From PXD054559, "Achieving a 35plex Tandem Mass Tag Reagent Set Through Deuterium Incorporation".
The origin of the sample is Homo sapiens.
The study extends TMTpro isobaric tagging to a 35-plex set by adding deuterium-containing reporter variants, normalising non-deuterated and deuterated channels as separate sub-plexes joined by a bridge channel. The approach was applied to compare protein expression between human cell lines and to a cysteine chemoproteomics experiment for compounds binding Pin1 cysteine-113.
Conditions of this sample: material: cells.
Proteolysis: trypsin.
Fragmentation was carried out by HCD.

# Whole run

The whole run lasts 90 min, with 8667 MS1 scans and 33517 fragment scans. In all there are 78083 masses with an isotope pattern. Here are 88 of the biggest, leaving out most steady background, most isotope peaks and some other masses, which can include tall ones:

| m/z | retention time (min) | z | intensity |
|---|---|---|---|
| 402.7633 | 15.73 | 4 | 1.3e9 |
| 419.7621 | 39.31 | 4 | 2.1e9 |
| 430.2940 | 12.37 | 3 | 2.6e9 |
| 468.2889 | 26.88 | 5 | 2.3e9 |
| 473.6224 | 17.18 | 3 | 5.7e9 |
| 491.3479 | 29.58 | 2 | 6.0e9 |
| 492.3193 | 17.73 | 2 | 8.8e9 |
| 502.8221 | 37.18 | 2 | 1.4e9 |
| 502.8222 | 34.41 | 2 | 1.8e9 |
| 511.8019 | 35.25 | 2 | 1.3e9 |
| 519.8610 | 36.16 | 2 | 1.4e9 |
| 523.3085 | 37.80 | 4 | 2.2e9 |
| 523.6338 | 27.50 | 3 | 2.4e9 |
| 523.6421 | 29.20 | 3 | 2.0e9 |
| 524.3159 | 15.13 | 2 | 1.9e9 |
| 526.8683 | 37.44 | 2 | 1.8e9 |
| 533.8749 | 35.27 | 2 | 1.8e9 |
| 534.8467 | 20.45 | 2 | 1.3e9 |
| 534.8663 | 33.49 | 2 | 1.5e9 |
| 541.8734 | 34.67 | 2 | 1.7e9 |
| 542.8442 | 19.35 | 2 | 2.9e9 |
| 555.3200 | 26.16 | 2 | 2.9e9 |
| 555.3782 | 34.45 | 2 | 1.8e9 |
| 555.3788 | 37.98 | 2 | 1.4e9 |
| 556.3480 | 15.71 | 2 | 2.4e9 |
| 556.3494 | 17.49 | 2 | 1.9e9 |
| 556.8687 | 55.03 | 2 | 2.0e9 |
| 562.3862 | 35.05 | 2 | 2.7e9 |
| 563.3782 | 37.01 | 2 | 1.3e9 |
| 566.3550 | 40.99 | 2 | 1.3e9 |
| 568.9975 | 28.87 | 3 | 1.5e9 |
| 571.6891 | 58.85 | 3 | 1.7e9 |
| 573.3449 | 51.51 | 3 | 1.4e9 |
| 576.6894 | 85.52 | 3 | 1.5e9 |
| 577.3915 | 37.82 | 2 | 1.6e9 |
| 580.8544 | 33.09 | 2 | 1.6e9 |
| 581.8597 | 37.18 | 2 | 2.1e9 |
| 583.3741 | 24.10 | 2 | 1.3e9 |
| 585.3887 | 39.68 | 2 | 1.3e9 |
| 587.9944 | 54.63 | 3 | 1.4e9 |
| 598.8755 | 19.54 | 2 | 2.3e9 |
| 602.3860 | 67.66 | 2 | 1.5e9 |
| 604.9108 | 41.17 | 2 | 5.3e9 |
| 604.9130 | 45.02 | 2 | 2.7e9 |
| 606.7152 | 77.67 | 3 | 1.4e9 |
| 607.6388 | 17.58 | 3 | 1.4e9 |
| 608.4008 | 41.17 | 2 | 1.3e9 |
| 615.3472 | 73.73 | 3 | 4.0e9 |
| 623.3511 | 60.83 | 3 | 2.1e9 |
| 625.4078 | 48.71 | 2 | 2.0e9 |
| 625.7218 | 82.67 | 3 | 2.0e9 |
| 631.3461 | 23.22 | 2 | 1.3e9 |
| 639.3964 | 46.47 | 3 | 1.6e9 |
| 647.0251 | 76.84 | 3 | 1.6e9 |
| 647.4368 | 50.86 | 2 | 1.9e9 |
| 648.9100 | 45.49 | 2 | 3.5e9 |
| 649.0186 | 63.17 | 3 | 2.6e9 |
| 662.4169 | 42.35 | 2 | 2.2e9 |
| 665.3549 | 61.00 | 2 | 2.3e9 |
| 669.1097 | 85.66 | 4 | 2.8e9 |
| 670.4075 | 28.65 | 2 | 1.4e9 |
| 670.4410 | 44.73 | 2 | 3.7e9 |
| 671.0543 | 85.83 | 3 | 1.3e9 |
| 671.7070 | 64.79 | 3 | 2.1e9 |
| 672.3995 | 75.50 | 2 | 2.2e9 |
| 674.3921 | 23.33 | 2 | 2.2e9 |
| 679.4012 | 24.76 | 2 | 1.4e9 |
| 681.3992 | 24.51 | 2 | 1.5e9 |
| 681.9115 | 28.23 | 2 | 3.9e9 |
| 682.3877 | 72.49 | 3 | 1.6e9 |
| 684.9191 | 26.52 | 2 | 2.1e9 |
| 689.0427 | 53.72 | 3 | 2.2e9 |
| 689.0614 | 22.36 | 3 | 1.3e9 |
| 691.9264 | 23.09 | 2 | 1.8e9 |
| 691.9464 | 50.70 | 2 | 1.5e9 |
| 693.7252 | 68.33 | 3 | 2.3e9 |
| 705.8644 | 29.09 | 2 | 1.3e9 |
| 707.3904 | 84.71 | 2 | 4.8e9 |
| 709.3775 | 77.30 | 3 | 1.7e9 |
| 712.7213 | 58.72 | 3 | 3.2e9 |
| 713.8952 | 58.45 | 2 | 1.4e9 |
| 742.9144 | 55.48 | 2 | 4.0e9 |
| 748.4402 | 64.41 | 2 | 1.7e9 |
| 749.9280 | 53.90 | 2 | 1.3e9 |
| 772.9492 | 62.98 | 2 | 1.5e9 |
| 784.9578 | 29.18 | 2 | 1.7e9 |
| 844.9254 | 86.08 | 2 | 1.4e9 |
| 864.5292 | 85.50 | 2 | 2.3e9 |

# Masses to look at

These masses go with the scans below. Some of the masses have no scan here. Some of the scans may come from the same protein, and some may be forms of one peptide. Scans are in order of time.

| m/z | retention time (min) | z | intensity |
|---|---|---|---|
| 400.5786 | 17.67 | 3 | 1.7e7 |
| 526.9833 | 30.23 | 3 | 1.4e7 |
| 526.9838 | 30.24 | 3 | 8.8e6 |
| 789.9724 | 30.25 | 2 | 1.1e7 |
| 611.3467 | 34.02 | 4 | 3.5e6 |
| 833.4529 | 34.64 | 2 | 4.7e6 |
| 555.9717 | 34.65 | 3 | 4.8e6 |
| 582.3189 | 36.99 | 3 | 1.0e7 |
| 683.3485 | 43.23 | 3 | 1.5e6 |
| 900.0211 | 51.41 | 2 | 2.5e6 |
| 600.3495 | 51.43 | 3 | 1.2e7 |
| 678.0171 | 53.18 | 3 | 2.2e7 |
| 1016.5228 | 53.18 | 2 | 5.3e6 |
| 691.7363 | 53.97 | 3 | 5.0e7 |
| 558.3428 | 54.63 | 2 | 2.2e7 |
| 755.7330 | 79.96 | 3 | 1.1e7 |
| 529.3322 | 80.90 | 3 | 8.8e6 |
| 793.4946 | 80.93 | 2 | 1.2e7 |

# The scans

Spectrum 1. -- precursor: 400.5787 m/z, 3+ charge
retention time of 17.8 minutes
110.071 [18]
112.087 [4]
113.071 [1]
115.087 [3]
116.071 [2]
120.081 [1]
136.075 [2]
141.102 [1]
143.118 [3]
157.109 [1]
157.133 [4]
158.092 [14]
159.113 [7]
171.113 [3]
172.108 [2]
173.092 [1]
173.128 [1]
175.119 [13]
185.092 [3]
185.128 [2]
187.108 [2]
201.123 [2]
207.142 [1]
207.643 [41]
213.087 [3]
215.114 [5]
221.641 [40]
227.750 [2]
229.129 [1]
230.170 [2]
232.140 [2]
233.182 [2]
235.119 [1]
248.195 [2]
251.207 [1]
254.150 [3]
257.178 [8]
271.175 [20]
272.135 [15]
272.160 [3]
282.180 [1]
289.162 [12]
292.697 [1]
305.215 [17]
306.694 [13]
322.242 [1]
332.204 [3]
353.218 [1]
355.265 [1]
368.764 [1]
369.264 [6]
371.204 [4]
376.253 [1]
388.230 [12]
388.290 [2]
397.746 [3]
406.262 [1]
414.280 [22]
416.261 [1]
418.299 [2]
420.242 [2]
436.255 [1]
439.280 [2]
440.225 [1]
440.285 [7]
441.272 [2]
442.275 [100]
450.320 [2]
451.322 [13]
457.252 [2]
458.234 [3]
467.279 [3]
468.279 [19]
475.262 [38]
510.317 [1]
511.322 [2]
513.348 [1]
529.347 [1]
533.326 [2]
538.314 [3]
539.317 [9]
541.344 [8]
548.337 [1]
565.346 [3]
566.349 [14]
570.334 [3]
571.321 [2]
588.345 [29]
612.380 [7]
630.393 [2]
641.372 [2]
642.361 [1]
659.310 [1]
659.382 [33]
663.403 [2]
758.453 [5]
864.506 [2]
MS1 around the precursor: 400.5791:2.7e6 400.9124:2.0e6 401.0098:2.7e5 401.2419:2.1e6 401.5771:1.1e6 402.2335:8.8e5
Proposed peptides:
1. [+304.2071]-HVALSVGGR (prob. 99%)
Source protein: NudC domain-containing protein 2 (NUDCD2, Q8WVJ2)
Marked peaks: 175.119 [y1], 232.140 [y2], 289.162 [y3], 388.230 [y4], 475.262 [y5], 588.345 [y6], 659.382 [y7], 758.453 [y8], 442.275 [b1], 221.641 [b1²⁺], 541.344 [b2], 271.175 [b2²⁺], 612.380 [b3], 306.694 [b3²⁺], 157.109 [y1-H2O], 158.092 [y1-NH3], 215.114 [y2-NH3], 272.135 [y3-NH3], 371.204 [y4-NH3], 457.252 [y5-H2O], 458.234 [y5-NH3], 229.129 [y5-H2O²⁺], 570.334 [y6-H2O], 571.321 [y6-NH3], 641.372 [y7-H2O], 642.361 [y7-NH3], 397.746 [b5-H2O²⁺], 414.280 [a1], 513.348 [a2], 143.118 [internal VA-CO], 157.133 [internal AL-CO], 159.113 [internal SV-CO], 171.113 [internal VA], 173.128 [internal LS-CO], 185.128 [internal AL], 187.108 [internal SV], 201.123 [internal LS], 254.150 [internal ALS-H2O], 272.160 [internal ALS], 110.071 [immonium H], 112.087 [immonium R-NH3], 305.215 [tag ion]

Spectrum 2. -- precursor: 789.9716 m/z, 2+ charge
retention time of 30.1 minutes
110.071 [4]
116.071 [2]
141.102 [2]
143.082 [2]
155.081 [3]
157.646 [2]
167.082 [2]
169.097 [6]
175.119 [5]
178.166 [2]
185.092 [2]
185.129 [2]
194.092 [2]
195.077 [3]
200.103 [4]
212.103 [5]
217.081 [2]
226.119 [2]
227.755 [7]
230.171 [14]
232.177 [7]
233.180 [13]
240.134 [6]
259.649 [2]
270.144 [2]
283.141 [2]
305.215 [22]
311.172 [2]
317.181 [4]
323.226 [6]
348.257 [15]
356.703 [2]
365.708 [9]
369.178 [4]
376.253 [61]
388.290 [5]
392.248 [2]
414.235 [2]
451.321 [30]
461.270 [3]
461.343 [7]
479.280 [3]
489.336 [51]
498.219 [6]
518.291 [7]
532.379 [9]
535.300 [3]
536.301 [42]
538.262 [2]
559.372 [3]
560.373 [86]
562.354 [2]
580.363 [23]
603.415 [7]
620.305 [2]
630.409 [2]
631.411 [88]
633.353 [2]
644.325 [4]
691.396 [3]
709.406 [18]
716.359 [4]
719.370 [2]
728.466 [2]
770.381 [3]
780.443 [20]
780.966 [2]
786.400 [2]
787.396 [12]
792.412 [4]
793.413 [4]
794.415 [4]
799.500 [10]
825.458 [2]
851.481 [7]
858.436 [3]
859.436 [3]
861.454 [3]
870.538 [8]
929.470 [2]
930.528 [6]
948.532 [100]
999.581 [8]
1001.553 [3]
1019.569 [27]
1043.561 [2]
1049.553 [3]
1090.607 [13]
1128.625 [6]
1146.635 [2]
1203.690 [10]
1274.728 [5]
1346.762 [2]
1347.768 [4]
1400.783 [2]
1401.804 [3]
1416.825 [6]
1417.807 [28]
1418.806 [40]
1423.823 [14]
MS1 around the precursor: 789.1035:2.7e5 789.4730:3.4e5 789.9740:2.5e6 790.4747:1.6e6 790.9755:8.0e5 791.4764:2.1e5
Proposed peptides:
1. [+304.2071]-ALAAPAAEEK[+304.2071] (prob. 99%)
Source protein: Large neutral amino acids transporter small subunit 1 (SLC7A5, Q01650)
Marked peaks: 451.321 [y1], 580.363 [y2], 709.406 [y3], 780.443 [y4], 851.481 [y5], 948.532 [y6], 1019.569 [y7], 1090.607 [y8], 1203.690 [y9], 376.253 [b1], 489.336 [b2], 560.373 [b3], 631.411 [b4], 728.466 [b5], 799.500 [b6], 870.538 [b7], 999.581 [b8], 1128.625 [b9], 562.354 [y2-H2O], 691.396 [y3-H2O], 930.528 [y6-H2O], 1001.553 [y7-H2O], 348.257 [a1], 461.343 [a2], 532.379 [a3], 603.415 [a4], 780.966 [parent-H2O²⁺], 141.102 [internal AP-CO], 143.082 [internal AA], 169.097 [internal AP], 185.129 [internal LA], 240.134 [internal AAP], 311.172 [internal AAPA], 369.178 [internal PAAE], 498.219 [internal PAAEE], 305.215 [tag ion]

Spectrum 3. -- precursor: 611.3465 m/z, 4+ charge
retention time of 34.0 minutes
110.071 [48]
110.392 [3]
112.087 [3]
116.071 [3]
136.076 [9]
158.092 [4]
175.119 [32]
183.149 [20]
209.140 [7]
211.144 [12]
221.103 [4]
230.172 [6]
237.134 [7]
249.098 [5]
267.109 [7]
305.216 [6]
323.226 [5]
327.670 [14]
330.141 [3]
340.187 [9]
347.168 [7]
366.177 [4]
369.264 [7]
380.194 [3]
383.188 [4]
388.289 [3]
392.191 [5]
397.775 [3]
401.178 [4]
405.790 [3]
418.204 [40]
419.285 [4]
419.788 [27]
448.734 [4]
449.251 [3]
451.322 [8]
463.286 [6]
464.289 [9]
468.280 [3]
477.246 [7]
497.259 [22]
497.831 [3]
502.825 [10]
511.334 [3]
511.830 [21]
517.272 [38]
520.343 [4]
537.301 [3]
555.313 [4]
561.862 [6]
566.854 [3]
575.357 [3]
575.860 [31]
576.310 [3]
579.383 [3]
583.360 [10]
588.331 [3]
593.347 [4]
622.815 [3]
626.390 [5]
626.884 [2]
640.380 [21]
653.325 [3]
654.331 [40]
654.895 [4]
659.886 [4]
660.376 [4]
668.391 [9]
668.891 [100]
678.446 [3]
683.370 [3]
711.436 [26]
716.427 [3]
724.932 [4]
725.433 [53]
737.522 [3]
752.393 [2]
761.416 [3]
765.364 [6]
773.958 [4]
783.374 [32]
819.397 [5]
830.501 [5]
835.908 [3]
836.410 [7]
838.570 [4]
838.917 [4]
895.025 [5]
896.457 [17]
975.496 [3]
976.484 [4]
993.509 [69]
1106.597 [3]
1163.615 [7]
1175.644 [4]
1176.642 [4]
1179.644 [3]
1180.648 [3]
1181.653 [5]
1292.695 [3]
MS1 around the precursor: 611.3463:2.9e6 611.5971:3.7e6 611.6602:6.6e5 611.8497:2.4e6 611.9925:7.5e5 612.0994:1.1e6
Proposed peptides:
1. [+304.2071]-K[+304.2071]TPSQEGLPLEHVAGDR (prob. 99%)
Source protein: tRNA (uracil-5-)-methyltransferase homolog A (TRMT2A, Q8IZ69)
Marked peaks: 175.119 [y1], 347.168 [y3], 418.204 [y4], 517.272 [y5], 654.331 [y6], 327.670 [y6²⁺], 783.374 [y7], 392.191 [y7²⁺], 896.457 [y8], 448.734 [y8²⁺], 993.509 [y9], 497.259 [y9²⁺], 1106.597 [y10], 1163.615 [y11], 737.522 [b1], 369.264 [b1²⁺], 838.570 [b2], 419.788 [b2²⁺], 511.830 [b4²⁺], 575.860 [b5²⁺], 640.380 [b6²⁺], 668.891 [b7²⁺], 725.433 [b8²⁺], 773.958 [b9²⁺], 830.501 [b10²⁺], 895.025 [b11²⁺], 158.092 [y1-NH3], 330.141 [y3-NH3], 401.178 [y4-NH3], 765.364 [y7-H2O], 383.188 [y7-H2O²⁺], 975.496 [y9-H2O], 976.484 [y9-NH3], 502.825 [b4-H2O²⁺], 566.854 [b5-H2O²⁺], 659.886 [b7-H2O²⁺], 660.376 [b7-NH3²⁺], 716.427 [b8-H2O²⁺], 183.149 [internal LP-CO], 209.140 [internal HV-CO], 211.144 [internal LP], 237.134 [internal HV], 249.098 [internal EH-H2O], 267.109 [internal EH], 340.187 [internal PLE], 366.177 [internal EHV], 380.194 [internal LEH], 477.246 [internal PLEH], 110.071 [immonium H], 112.087 [immonium R-NH3], 305.216 [tag ion]

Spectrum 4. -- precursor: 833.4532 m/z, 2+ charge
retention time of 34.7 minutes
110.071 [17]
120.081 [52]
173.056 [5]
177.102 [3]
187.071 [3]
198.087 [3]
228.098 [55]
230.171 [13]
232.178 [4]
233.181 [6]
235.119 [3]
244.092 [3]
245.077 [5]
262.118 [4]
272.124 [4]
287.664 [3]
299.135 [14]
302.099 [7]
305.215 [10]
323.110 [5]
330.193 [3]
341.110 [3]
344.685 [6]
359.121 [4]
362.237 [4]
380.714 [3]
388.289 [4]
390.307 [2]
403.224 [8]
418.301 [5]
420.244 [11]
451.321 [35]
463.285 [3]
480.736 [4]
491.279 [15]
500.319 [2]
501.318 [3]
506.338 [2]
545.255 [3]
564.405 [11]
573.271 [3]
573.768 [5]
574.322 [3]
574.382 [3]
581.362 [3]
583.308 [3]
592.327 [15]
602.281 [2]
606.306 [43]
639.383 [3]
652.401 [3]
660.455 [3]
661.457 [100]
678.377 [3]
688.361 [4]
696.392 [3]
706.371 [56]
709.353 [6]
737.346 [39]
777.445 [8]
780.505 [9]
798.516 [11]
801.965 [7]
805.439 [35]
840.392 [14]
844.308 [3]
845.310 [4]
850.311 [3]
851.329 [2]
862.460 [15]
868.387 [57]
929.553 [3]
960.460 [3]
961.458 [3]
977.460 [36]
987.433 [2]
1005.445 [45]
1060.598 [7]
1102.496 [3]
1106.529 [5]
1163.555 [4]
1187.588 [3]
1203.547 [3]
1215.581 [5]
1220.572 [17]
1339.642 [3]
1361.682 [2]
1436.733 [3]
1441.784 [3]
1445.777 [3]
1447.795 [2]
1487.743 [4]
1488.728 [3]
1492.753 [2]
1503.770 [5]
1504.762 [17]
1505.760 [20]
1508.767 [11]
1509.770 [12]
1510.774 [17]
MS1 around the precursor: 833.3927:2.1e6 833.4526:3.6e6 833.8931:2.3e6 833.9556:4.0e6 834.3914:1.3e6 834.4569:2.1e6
Proposed peptides:
1. [+304.2071]-GEDMMHPLK[+304.2071] (prob. 99%)
Source protein: DnaJ homolog subfamily A member 2 (DNAJA2, O60884)
Marked peaks: 451.321 [y1], 564.405 [y2], 661.457 [y3], 798.516 [y4], 929.553 [y5], 1060.598 [y6], 362.237 [b1], 491.279 [b2], 606.306 [b3], 737.346 [b4], 868.387 [b5], 1005.445 [b6], 1102.496 [b7], 1215.581 [b8], 780.505 [y4-H2O], 987.433 [b6-H2O], 463.285 [a2], 709.353 [a4], 840.392 [a5], 1187.588 [a8], 110.071 [immonium H], 305.215 [tag ion]

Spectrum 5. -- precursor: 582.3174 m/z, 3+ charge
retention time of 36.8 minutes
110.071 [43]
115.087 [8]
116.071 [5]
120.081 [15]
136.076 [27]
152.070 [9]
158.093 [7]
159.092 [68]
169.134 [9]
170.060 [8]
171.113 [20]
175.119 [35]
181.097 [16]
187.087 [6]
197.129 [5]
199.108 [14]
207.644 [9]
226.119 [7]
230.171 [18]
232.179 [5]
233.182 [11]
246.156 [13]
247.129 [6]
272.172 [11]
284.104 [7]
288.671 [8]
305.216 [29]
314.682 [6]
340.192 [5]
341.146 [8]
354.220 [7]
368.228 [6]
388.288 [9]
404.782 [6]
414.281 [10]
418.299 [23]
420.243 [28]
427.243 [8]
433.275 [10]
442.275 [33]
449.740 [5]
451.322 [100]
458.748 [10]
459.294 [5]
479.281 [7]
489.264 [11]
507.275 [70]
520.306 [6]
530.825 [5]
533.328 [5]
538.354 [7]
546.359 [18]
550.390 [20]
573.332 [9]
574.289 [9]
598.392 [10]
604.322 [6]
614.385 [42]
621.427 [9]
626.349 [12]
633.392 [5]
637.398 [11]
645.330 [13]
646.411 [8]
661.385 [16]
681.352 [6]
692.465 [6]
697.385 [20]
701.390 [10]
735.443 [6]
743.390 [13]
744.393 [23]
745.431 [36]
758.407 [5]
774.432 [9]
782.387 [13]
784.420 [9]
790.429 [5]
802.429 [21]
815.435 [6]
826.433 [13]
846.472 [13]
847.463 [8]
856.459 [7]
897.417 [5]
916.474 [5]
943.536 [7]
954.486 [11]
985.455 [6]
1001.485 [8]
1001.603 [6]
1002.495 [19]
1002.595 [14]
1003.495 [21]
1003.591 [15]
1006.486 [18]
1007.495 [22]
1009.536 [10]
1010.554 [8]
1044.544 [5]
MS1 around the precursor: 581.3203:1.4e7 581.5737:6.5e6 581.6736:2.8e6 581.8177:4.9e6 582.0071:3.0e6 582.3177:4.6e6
Proposed peptides:
1. [+304.2071]-DSPPTPTMYK[+304.2071] (prob. 99%)
Source protein: Palmitoyltransferase ZDHHC5 (ZDHHC5, Q9C0B5)
Marked peaks: 451.322 [y1], 614.385 [y2], 745.431 [y3], 846.472 [y4], 943.536 [y5], 420.243 [b1], 507.275 [b2], 604.322 [b3], 701.390 [b4], 802.429 [b5], 489.264 [b2-H2O], 784.420 [b5-H2O], 479.281 [a2], 774.432 [a5], 136.076 [immonium Y], 305.216 [tag ion]

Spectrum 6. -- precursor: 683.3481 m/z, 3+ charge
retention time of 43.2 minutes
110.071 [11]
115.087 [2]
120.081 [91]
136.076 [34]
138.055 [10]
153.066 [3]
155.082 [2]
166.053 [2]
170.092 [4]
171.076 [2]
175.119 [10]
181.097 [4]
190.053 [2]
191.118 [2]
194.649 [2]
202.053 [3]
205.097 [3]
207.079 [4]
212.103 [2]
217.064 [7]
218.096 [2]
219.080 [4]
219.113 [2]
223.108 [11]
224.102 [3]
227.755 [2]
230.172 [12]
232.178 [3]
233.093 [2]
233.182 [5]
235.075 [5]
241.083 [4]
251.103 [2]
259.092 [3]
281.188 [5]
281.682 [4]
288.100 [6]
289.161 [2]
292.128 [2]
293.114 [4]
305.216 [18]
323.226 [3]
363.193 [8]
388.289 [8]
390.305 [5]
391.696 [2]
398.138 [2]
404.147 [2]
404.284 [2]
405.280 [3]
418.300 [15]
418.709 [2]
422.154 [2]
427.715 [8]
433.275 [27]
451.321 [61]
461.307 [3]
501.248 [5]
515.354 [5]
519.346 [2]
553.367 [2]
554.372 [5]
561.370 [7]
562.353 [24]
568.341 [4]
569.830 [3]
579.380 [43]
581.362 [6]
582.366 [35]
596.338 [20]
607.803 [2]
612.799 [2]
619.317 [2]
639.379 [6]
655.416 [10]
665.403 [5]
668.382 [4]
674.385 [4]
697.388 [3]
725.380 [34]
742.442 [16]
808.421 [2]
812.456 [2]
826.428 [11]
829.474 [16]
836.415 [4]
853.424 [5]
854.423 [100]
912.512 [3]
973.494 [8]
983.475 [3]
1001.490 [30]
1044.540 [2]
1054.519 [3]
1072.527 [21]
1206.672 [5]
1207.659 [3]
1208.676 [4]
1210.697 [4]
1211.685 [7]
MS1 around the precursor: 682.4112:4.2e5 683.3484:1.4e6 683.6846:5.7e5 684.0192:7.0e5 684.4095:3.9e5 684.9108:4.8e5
Proposed peptides:
1. [+304.2071]-QYEEFAM[+15.9949]SYQK[+304.2071] (prob. 99%)
Source protein: Regulator of nonsense transcripts 2 (UPF2, Q9HAU5)
Marked peaks: 451.321 [y1], 579.380 [y2], 742.442 [y3], 829.474 [y4], 433.275 [b1], 596.338 [b2], 725.380 [b3], 854.423 [b4], 1001.490 [b5], 1072.527 [b6], 561.370 [y2-H2O], 562.353 [y2-NH3], 281.682 [y2-NH3²⁺], 812.456 [y4-NH3], 912.512 [y5-CH4SO], 836.415 [b4-H2O], 983.475 [b5-H2O], 1054.519 [b6-H2O], 405.280 [a1], 568.341 [a2], 697.388 [a3], 826.428 [a4], 973.494 [a5], 1044.540 [a6], 191.118 [internal FA-CO], 207.079 [internal M[+15.9949]S-CO], 217.064 [internal M[+15.9949]S-H2O], 219.080 [internal AM[+15.9949]], 219.113 [internal FA], 223.108 [internal SY-CO], 233.093 [internal SY-H2O], 235.075 [internal M[+15.9949]S], 241.083 [internal EE-H2O], 251.103 [internal SY], 259.092 [internal EE], 292.128 [internal YQ], 293.114 [internal YE], 398.138 [internal M[+15.9949]SY], 404.147 [internal YEE-H2O], 422.154 [internal YEE], 120.081 [immonium F], 136.076 [immonium Y], 305.216 [tag ion]

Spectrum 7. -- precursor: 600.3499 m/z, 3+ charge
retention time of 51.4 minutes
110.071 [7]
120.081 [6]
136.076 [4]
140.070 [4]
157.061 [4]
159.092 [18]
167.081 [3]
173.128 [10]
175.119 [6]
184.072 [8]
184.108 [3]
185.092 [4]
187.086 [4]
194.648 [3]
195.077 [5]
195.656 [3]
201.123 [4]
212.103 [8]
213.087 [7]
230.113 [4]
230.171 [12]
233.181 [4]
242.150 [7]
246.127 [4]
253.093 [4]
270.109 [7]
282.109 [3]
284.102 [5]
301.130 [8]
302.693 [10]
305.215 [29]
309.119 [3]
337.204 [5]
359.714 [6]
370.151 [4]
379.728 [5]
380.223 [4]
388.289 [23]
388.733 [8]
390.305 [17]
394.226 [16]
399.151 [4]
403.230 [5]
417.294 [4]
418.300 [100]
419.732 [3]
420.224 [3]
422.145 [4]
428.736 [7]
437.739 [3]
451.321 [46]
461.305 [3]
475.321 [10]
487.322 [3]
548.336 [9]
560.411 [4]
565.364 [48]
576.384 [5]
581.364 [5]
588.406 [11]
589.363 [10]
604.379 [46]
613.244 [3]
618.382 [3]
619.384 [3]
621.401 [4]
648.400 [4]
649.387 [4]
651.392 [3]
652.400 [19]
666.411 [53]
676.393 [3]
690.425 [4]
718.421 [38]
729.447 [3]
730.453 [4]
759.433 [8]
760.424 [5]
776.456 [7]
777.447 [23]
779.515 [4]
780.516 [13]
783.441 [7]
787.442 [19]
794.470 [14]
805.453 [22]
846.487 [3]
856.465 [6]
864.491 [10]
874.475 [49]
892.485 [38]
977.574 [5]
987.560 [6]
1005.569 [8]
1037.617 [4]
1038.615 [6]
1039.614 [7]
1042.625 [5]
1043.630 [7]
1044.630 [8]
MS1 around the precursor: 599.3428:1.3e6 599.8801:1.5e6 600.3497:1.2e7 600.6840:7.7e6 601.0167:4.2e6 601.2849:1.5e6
Proposed peptides:
1. [+304.2071]-IWNSSLQTNK[+304.2071] (prob. 99%)
Source protein: Carnitine O-acetyltransferase (CRAT, P43155)
Marked peaks: 451.321 [y1], 565.364 [y2], 666.411 [y3], 794.470 [y4], 418.300 [b1], 604.379 [b2], 718.421 [b3], 805.453 [b4], 892.485 [b5], 1005.569 [b6], 548.336 [y2-NH3], 648.400 [y3-H2O], 649.387 [y3-NH3], 776.456 [y4-H2O], 777.447 [y4-NH3], 388.733 [y4-H2O²⁺], 787.442 [b4-H2O], 874.475 [b5-H2O], 987.560 [b6-H2O], 390.305 [a1], 576.384 [a2], 690.425 [a3], 864.491 [a5], 977.574 [a6], 173.128 [internal SL-CO], 201.123 [internal SL], 212.103 [internal QT-H2O], 230.113 [internal QT], 242.150 [internal LQ], 301.130 [internal WN], 159.092 [immonium W], 305.215 [tag ion]

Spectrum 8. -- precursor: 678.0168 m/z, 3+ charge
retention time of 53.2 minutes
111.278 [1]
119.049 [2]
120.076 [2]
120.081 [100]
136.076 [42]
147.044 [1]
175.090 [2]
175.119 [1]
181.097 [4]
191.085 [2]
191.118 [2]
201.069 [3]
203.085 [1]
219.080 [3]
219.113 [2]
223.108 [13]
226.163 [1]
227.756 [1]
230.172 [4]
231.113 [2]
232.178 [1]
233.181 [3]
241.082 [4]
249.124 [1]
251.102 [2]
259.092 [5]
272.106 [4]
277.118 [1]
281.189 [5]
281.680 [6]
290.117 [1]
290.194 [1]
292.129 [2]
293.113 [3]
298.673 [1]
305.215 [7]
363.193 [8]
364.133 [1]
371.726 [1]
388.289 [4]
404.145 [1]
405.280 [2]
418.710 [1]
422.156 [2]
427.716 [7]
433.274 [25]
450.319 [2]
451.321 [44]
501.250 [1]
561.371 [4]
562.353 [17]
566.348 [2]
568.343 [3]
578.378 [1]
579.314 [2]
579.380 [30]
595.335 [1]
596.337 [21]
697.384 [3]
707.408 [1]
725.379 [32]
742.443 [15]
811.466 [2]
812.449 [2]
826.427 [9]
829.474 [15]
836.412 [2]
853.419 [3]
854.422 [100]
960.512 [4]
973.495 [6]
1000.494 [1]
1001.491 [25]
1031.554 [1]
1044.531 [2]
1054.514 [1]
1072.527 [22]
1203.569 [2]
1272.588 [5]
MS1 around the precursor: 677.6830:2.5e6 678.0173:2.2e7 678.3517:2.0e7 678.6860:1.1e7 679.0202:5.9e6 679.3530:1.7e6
Relative to scan 6, the neutral mass is about 15.99 Da lighter. The peaks in common include scan 6's b3, b4, b5, b6, y1, y2, y3 and y4.
Proposed peptides:
1. [+304.2071]-QYEEFAMSYQK[+304.2071] (prob. 99%)
Source protein: Regulator of nonsense transcripts 2 (UPF2, Q9HAU5)
Marked peaks: 451.321 [y1], 226.163 [y1²⁺], 579.380 [y2], 290.194 [y2²⁺], 742.443 [y3], 371.726 [y3²⁺], 829.474 [y4], 960.512 [y5], 1031.554 [y6], 433.274 [b1], 596.337 [b2], 725.379 [b3], 854.422 [b4], 1001.491 [b5], 1072.527 [b6], 1203.569 [b7], 561.371 [y2-H2O], 562.353 [y2-NH3], 281.680 [y2-NH3²⁺], 811.466 [y4-H2O], 812.449 [y4-NH3], 579.314 [b2-NH3], 836.412 [b4-H2O], 1054.514 [b6-H2O], 1272.588 [b8-H2O], 405.280 [a1], 568.343 [a2], 697.384 [a3], 826.427 [a4], 973.495 [a5], 1044.531 [a6], 175.090 [internal AM-CO], 191.085 [internal MS-CO], 191.118 [internal FA-CO], 201.069 [internal MS-H2O], 203.085 [internal AM], 219.080 [internal MS], 219.113 [internal FA], 223.108 [internal SY-CO], 241.082 [internal EE-H2O], 249.124 [internal EF-CO], 251.102 [internal SY], 259.092 [internal EE], 272.106 [internal AMS-H2O], 277.118 [internal EF], 290.117 [internal AMS], 292.129 [internal YQ], 293.113 [internal YE], 404.145 [internal YEE-H2O], 422.156 [internal YEE], 120.081 [immonium F], 136.076 [immonium Y], 305.215 [tag ion]

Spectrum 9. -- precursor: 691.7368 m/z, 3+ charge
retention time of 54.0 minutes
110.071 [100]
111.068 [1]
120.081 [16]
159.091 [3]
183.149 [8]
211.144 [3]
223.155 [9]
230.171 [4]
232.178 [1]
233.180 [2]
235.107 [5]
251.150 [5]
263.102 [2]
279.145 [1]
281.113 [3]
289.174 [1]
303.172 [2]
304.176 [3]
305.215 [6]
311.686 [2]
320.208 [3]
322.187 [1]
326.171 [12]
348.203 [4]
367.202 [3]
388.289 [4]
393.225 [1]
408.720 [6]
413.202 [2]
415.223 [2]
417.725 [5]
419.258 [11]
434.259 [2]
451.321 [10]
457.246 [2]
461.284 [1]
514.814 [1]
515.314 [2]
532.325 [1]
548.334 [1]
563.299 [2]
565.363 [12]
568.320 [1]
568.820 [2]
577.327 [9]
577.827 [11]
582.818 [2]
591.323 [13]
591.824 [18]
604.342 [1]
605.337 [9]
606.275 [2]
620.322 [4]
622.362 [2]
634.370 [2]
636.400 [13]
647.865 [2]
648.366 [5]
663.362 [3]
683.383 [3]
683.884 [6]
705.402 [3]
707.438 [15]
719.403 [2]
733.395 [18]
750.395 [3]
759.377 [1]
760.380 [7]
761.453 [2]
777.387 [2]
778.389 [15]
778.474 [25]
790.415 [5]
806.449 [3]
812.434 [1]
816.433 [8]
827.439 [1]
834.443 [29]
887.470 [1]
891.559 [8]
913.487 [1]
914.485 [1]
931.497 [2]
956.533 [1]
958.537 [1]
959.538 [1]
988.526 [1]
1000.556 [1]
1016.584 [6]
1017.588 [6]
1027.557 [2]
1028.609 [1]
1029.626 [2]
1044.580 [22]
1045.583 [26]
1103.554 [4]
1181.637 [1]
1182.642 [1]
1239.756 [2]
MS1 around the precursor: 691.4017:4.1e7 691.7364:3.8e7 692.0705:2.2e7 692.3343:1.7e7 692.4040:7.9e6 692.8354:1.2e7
Proposed peptides:
1. [+304.2071]-NWQTPLHIAAANK[+304.2071] at M+1 (prob. 99%)
Source protein: Serine/threonine-protein phosphatase 6 regulatory ankyrin repeat subunit A (ANKRD28, O15084)
Marked peaks: 451.321 [y1], 565.363 [y2], 636.400 [y3], 707.438 [y4], 778.474 [y5], 891.559 [y6], 1028.609 [y7], 514.814 [y7²⁺], 419.258 [b1], 605.337 [b2], 733.395 [b3], 834.443 [b4], 931.497 [b5], 1044.580 [b6], 1181.637 [b7], 591.323 [b7²⁺], 647.865 [b8²⁺], 683.383 [b9²⁺], 548.334 [y2-NH3], 761.453 [y5-NH3], 816.433 [b4-H2O], 913.487 [b5-H2O], 1027.557 [b6-NH3], 705.402 [a3], 806.449 [a4], 1016.584 [a6], 183.149 [internal PL-CO], 211.144 [internal PL], 223.155 [internal LH-CO], 251.150 [internal LH], 322.187 [internal HIA], 348.203 [internal PLH], 393.225 [internal HIAA], 461.284 [internal PLHI], 532.325 [internal PLHIA], 110.071 [immonium H], 159.091 [immonium W], 305.215 [tag ion], 515.314 [y7²⁺ iso1], 591.824 [b7²⁺ iso1], 648.366 [b8²⁺ iso1], 683.884 [b9²⁺ iso1], 914.485 [b5-H2O iso1], 1017.588 [a6 iso1], 1045.583 [b6 iso1], 1182.642 [b7 iso1]

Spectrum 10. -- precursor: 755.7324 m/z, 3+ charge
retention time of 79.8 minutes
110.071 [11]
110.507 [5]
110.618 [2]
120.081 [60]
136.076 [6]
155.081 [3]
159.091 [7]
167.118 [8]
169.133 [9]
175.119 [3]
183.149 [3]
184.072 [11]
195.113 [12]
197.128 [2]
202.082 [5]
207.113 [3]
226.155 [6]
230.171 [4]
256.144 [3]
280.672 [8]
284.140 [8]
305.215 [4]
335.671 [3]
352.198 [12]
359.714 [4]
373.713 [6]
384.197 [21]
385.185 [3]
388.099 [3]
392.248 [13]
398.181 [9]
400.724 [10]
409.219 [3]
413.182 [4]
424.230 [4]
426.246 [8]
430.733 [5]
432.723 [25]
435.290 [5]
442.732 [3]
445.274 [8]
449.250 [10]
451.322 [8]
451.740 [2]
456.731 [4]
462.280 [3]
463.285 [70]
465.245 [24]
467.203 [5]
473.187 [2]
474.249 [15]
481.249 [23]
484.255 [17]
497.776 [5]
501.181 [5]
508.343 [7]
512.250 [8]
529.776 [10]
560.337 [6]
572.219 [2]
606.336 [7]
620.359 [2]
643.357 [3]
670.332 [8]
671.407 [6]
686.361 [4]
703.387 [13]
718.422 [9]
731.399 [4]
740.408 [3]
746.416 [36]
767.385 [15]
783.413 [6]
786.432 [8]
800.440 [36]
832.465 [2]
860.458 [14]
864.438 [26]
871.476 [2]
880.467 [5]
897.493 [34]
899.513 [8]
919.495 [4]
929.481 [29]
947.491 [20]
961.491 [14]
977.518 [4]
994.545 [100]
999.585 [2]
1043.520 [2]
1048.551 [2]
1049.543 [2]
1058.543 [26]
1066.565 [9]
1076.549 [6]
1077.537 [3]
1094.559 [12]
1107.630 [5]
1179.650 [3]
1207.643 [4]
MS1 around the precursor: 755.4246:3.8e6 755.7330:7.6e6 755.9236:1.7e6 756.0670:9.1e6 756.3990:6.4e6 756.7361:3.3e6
Proposed peptides:
1. [+304.2071]-SAPWNSFLPPPPPM[+15.9949]PGPR (prob. 99%)
Source protein: Survival motor neuron protein (SMN1, Q16637)
Marked peaks: 175.119 [y1], 426.246 [y4], 670.332 [y6], 335.671 [y6²⁺], 767.385 [y7], 384.197 [y7²⁺], 864.438 [y8], 432.723 [y8²⁺], 961.491 [y9], 481.249 [y9²⁺], 1058.543 [y10], 529.776 [y10²⁺], 392.248 [b1], 463.285 [b2], 560.337 [b3], 746.416 [b4], 860.458 [b5], 947.491 [b6], 1094.559 [b7], 1207.643 [b8], 409.219 [y4-NH3], 606.336 [y6-CH4SO], 703.387 [y7-CH4SO], 352.198 [y7-CH4SO²⁺], 800.440 [y8-CH4SO], 400.724 [y8-CH4SO²⁺], 897.493 [y9-CH4SO], 449.250 [y9-CH4SO²⁺], 994.545 [y10-CH4SO], 497.776 [y10-CH4SO²⁺], 1107.630 [y11-CH4SO], 445.274 [b2-H2O], 929.481 [b6-H2O], 1076.549 [b7-H2O], 1077.537 [b7-NH3], 435.290 [a2], 718.422 [a4], 832.465 [a5], 919.495 [a6], 1066.565 [a7], 1179.650 [a8], 155.081 [internal PG], 167.118 [internal PP-CO], 184.072 [internal NS-H2O], 195.113 [internal PP], 202.082 [internal NS], 256.144 [internal PW-CO], 284.140 [internal PW], 398.181 [internal PWN], 120.081 [immonium F], 159.091 [immonium W], 305.215 [tag ion]

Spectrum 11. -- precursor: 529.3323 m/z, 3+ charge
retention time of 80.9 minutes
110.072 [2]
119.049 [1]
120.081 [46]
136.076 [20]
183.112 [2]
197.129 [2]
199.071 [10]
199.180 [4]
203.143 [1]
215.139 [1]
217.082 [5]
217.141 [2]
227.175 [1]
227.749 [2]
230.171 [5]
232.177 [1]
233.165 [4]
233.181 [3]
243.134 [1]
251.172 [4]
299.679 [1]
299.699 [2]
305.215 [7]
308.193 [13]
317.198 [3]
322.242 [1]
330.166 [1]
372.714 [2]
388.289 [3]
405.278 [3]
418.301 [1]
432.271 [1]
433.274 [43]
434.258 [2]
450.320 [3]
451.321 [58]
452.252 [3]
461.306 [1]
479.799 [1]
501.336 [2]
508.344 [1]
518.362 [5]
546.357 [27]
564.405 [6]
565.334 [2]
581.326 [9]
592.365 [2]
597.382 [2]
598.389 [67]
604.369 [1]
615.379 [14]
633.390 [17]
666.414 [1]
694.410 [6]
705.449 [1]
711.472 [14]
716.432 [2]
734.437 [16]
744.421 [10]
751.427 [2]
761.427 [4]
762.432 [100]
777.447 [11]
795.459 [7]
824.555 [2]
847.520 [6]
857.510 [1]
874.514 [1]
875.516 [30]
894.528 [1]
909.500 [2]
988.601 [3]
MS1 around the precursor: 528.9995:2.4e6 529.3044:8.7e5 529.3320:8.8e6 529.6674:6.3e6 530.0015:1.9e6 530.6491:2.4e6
Proposed peptides:
1. [+304.2071]-QISELLFK[+304.2071] (prob. 99%)
Source protein: Zinc finger MYM-type protein 1 (ZMYM1, Q5SVZ6)
Marked peaks: 451.321 [y1], 598.389 [y2], 299.699 [y2²⁺], 711.472 [y3], 824.555 [y4], 433.274 [b1], 546.357 [b2], 633.390 [b3], 762.432 [b4], 875.516 [b5], 988.601 [b6], 615.379 [b3-H2O], 744.421 [b4-H2O], 857.510 [b5-H2O], 405.278 [a1], 518.362 [a2], 734.437 [a4], 847.520 [a5], 199.071 [internal SE-H2O], 199.180 [internal LL-CO], 215.139 [internal EL-CO], 217.082 [internal SE], 227.175 [internal LL], 243.134 [internal EL], 330.166 [internal ISE], 120.081 [immonium F], 305.215 [tag ion]

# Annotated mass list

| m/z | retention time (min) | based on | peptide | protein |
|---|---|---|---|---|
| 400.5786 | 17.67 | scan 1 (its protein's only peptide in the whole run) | [+304.2071]-HVALSVGGR | NUDCD2 (rests on one peptide) |
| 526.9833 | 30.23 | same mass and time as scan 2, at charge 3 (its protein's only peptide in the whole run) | [+304.2071]-ALAAPAAEEK[+304.2071] | SLC7A5 (rests on one peptide) |
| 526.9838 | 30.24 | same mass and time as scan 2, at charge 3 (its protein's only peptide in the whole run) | [+304.2071]-ALAAPAAEEK[+304.2071] | SLC7A5 (rests on one peptide) |
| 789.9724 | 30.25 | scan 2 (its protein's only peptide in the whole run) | [+304.2071]-ALAAPAAEEK[+304.2071] | SLC7A5 (rests on one peptide) |
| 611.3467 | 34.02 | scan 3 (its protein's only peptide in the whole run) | [+304.2071]-K[+304.2071]TPSQEGLPLEHVAGDR | TRMT2A (rests on one peptide) |
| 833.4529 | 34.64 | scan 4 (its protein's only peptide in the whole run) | [+304.2071]-GEDMMHPLK[+304.2071] | DNAJA2 (rests on one peptide) |
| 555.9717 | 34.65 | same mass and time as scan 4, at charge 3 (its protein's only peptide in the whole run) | [+304.2071]-GEDMMHPLK[+304.2071] | DNAJA2 (rests on one peptide) |
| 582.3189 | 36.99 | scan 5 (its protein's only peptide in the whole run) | [+304.2071]-DSPPTPTMYK[+304.2071] | ZDHHC5 (rests on one peptide) |
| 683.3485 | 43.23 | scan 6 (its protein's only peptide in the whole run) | [+304.2071]-QYEEFAM[+15.9949]SYQK[+304.2071] | UPF2 (rests on one peptide) |
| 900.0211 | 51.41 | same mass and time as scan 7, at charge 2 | [+304.2071]-IWNSSLQTNK[+304.2071] | CRAT |
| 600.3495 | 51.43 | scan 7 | [+304.2071]-IWNSSLQTNK[+304.2071] | CRAT |
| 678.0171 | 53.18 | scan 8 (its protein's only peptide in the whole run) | [+304.2071]-QYEEFAMSYQK[+304.2071] | UPF2 (rests on one peptide) |
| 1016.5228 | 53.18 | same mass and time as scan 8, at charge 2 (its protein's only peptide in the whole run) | [+304.2071]-QYEEFAMSYQK[+304.2071] | UPF2 (rests on one peptide) |
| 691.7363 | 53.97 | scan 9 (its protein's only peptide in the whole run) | [+304.2071]-NWQTPLHIAAANK[+304.2071] at M+1 | ANKRD28 (rests on one peptide) |
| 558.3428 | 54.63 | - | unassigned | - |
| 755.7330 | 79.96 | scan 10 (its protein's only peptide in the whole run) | [+304.2071]-SAPWNSFLPPPPPM[+15.9949]PGPR | SMN1 (rests on one peptide) |
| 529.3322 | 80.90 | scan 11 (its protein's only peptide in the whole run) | [+304.2071]-QISELLFK[+304.2071] | ZMYM1 (rests on one peptide) |
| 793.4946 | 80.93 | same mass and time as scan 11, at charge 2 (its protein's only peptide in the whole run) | [+304.2071]-QISELLFK[+304.2071] | ZMYM1 (rests on one peptide) |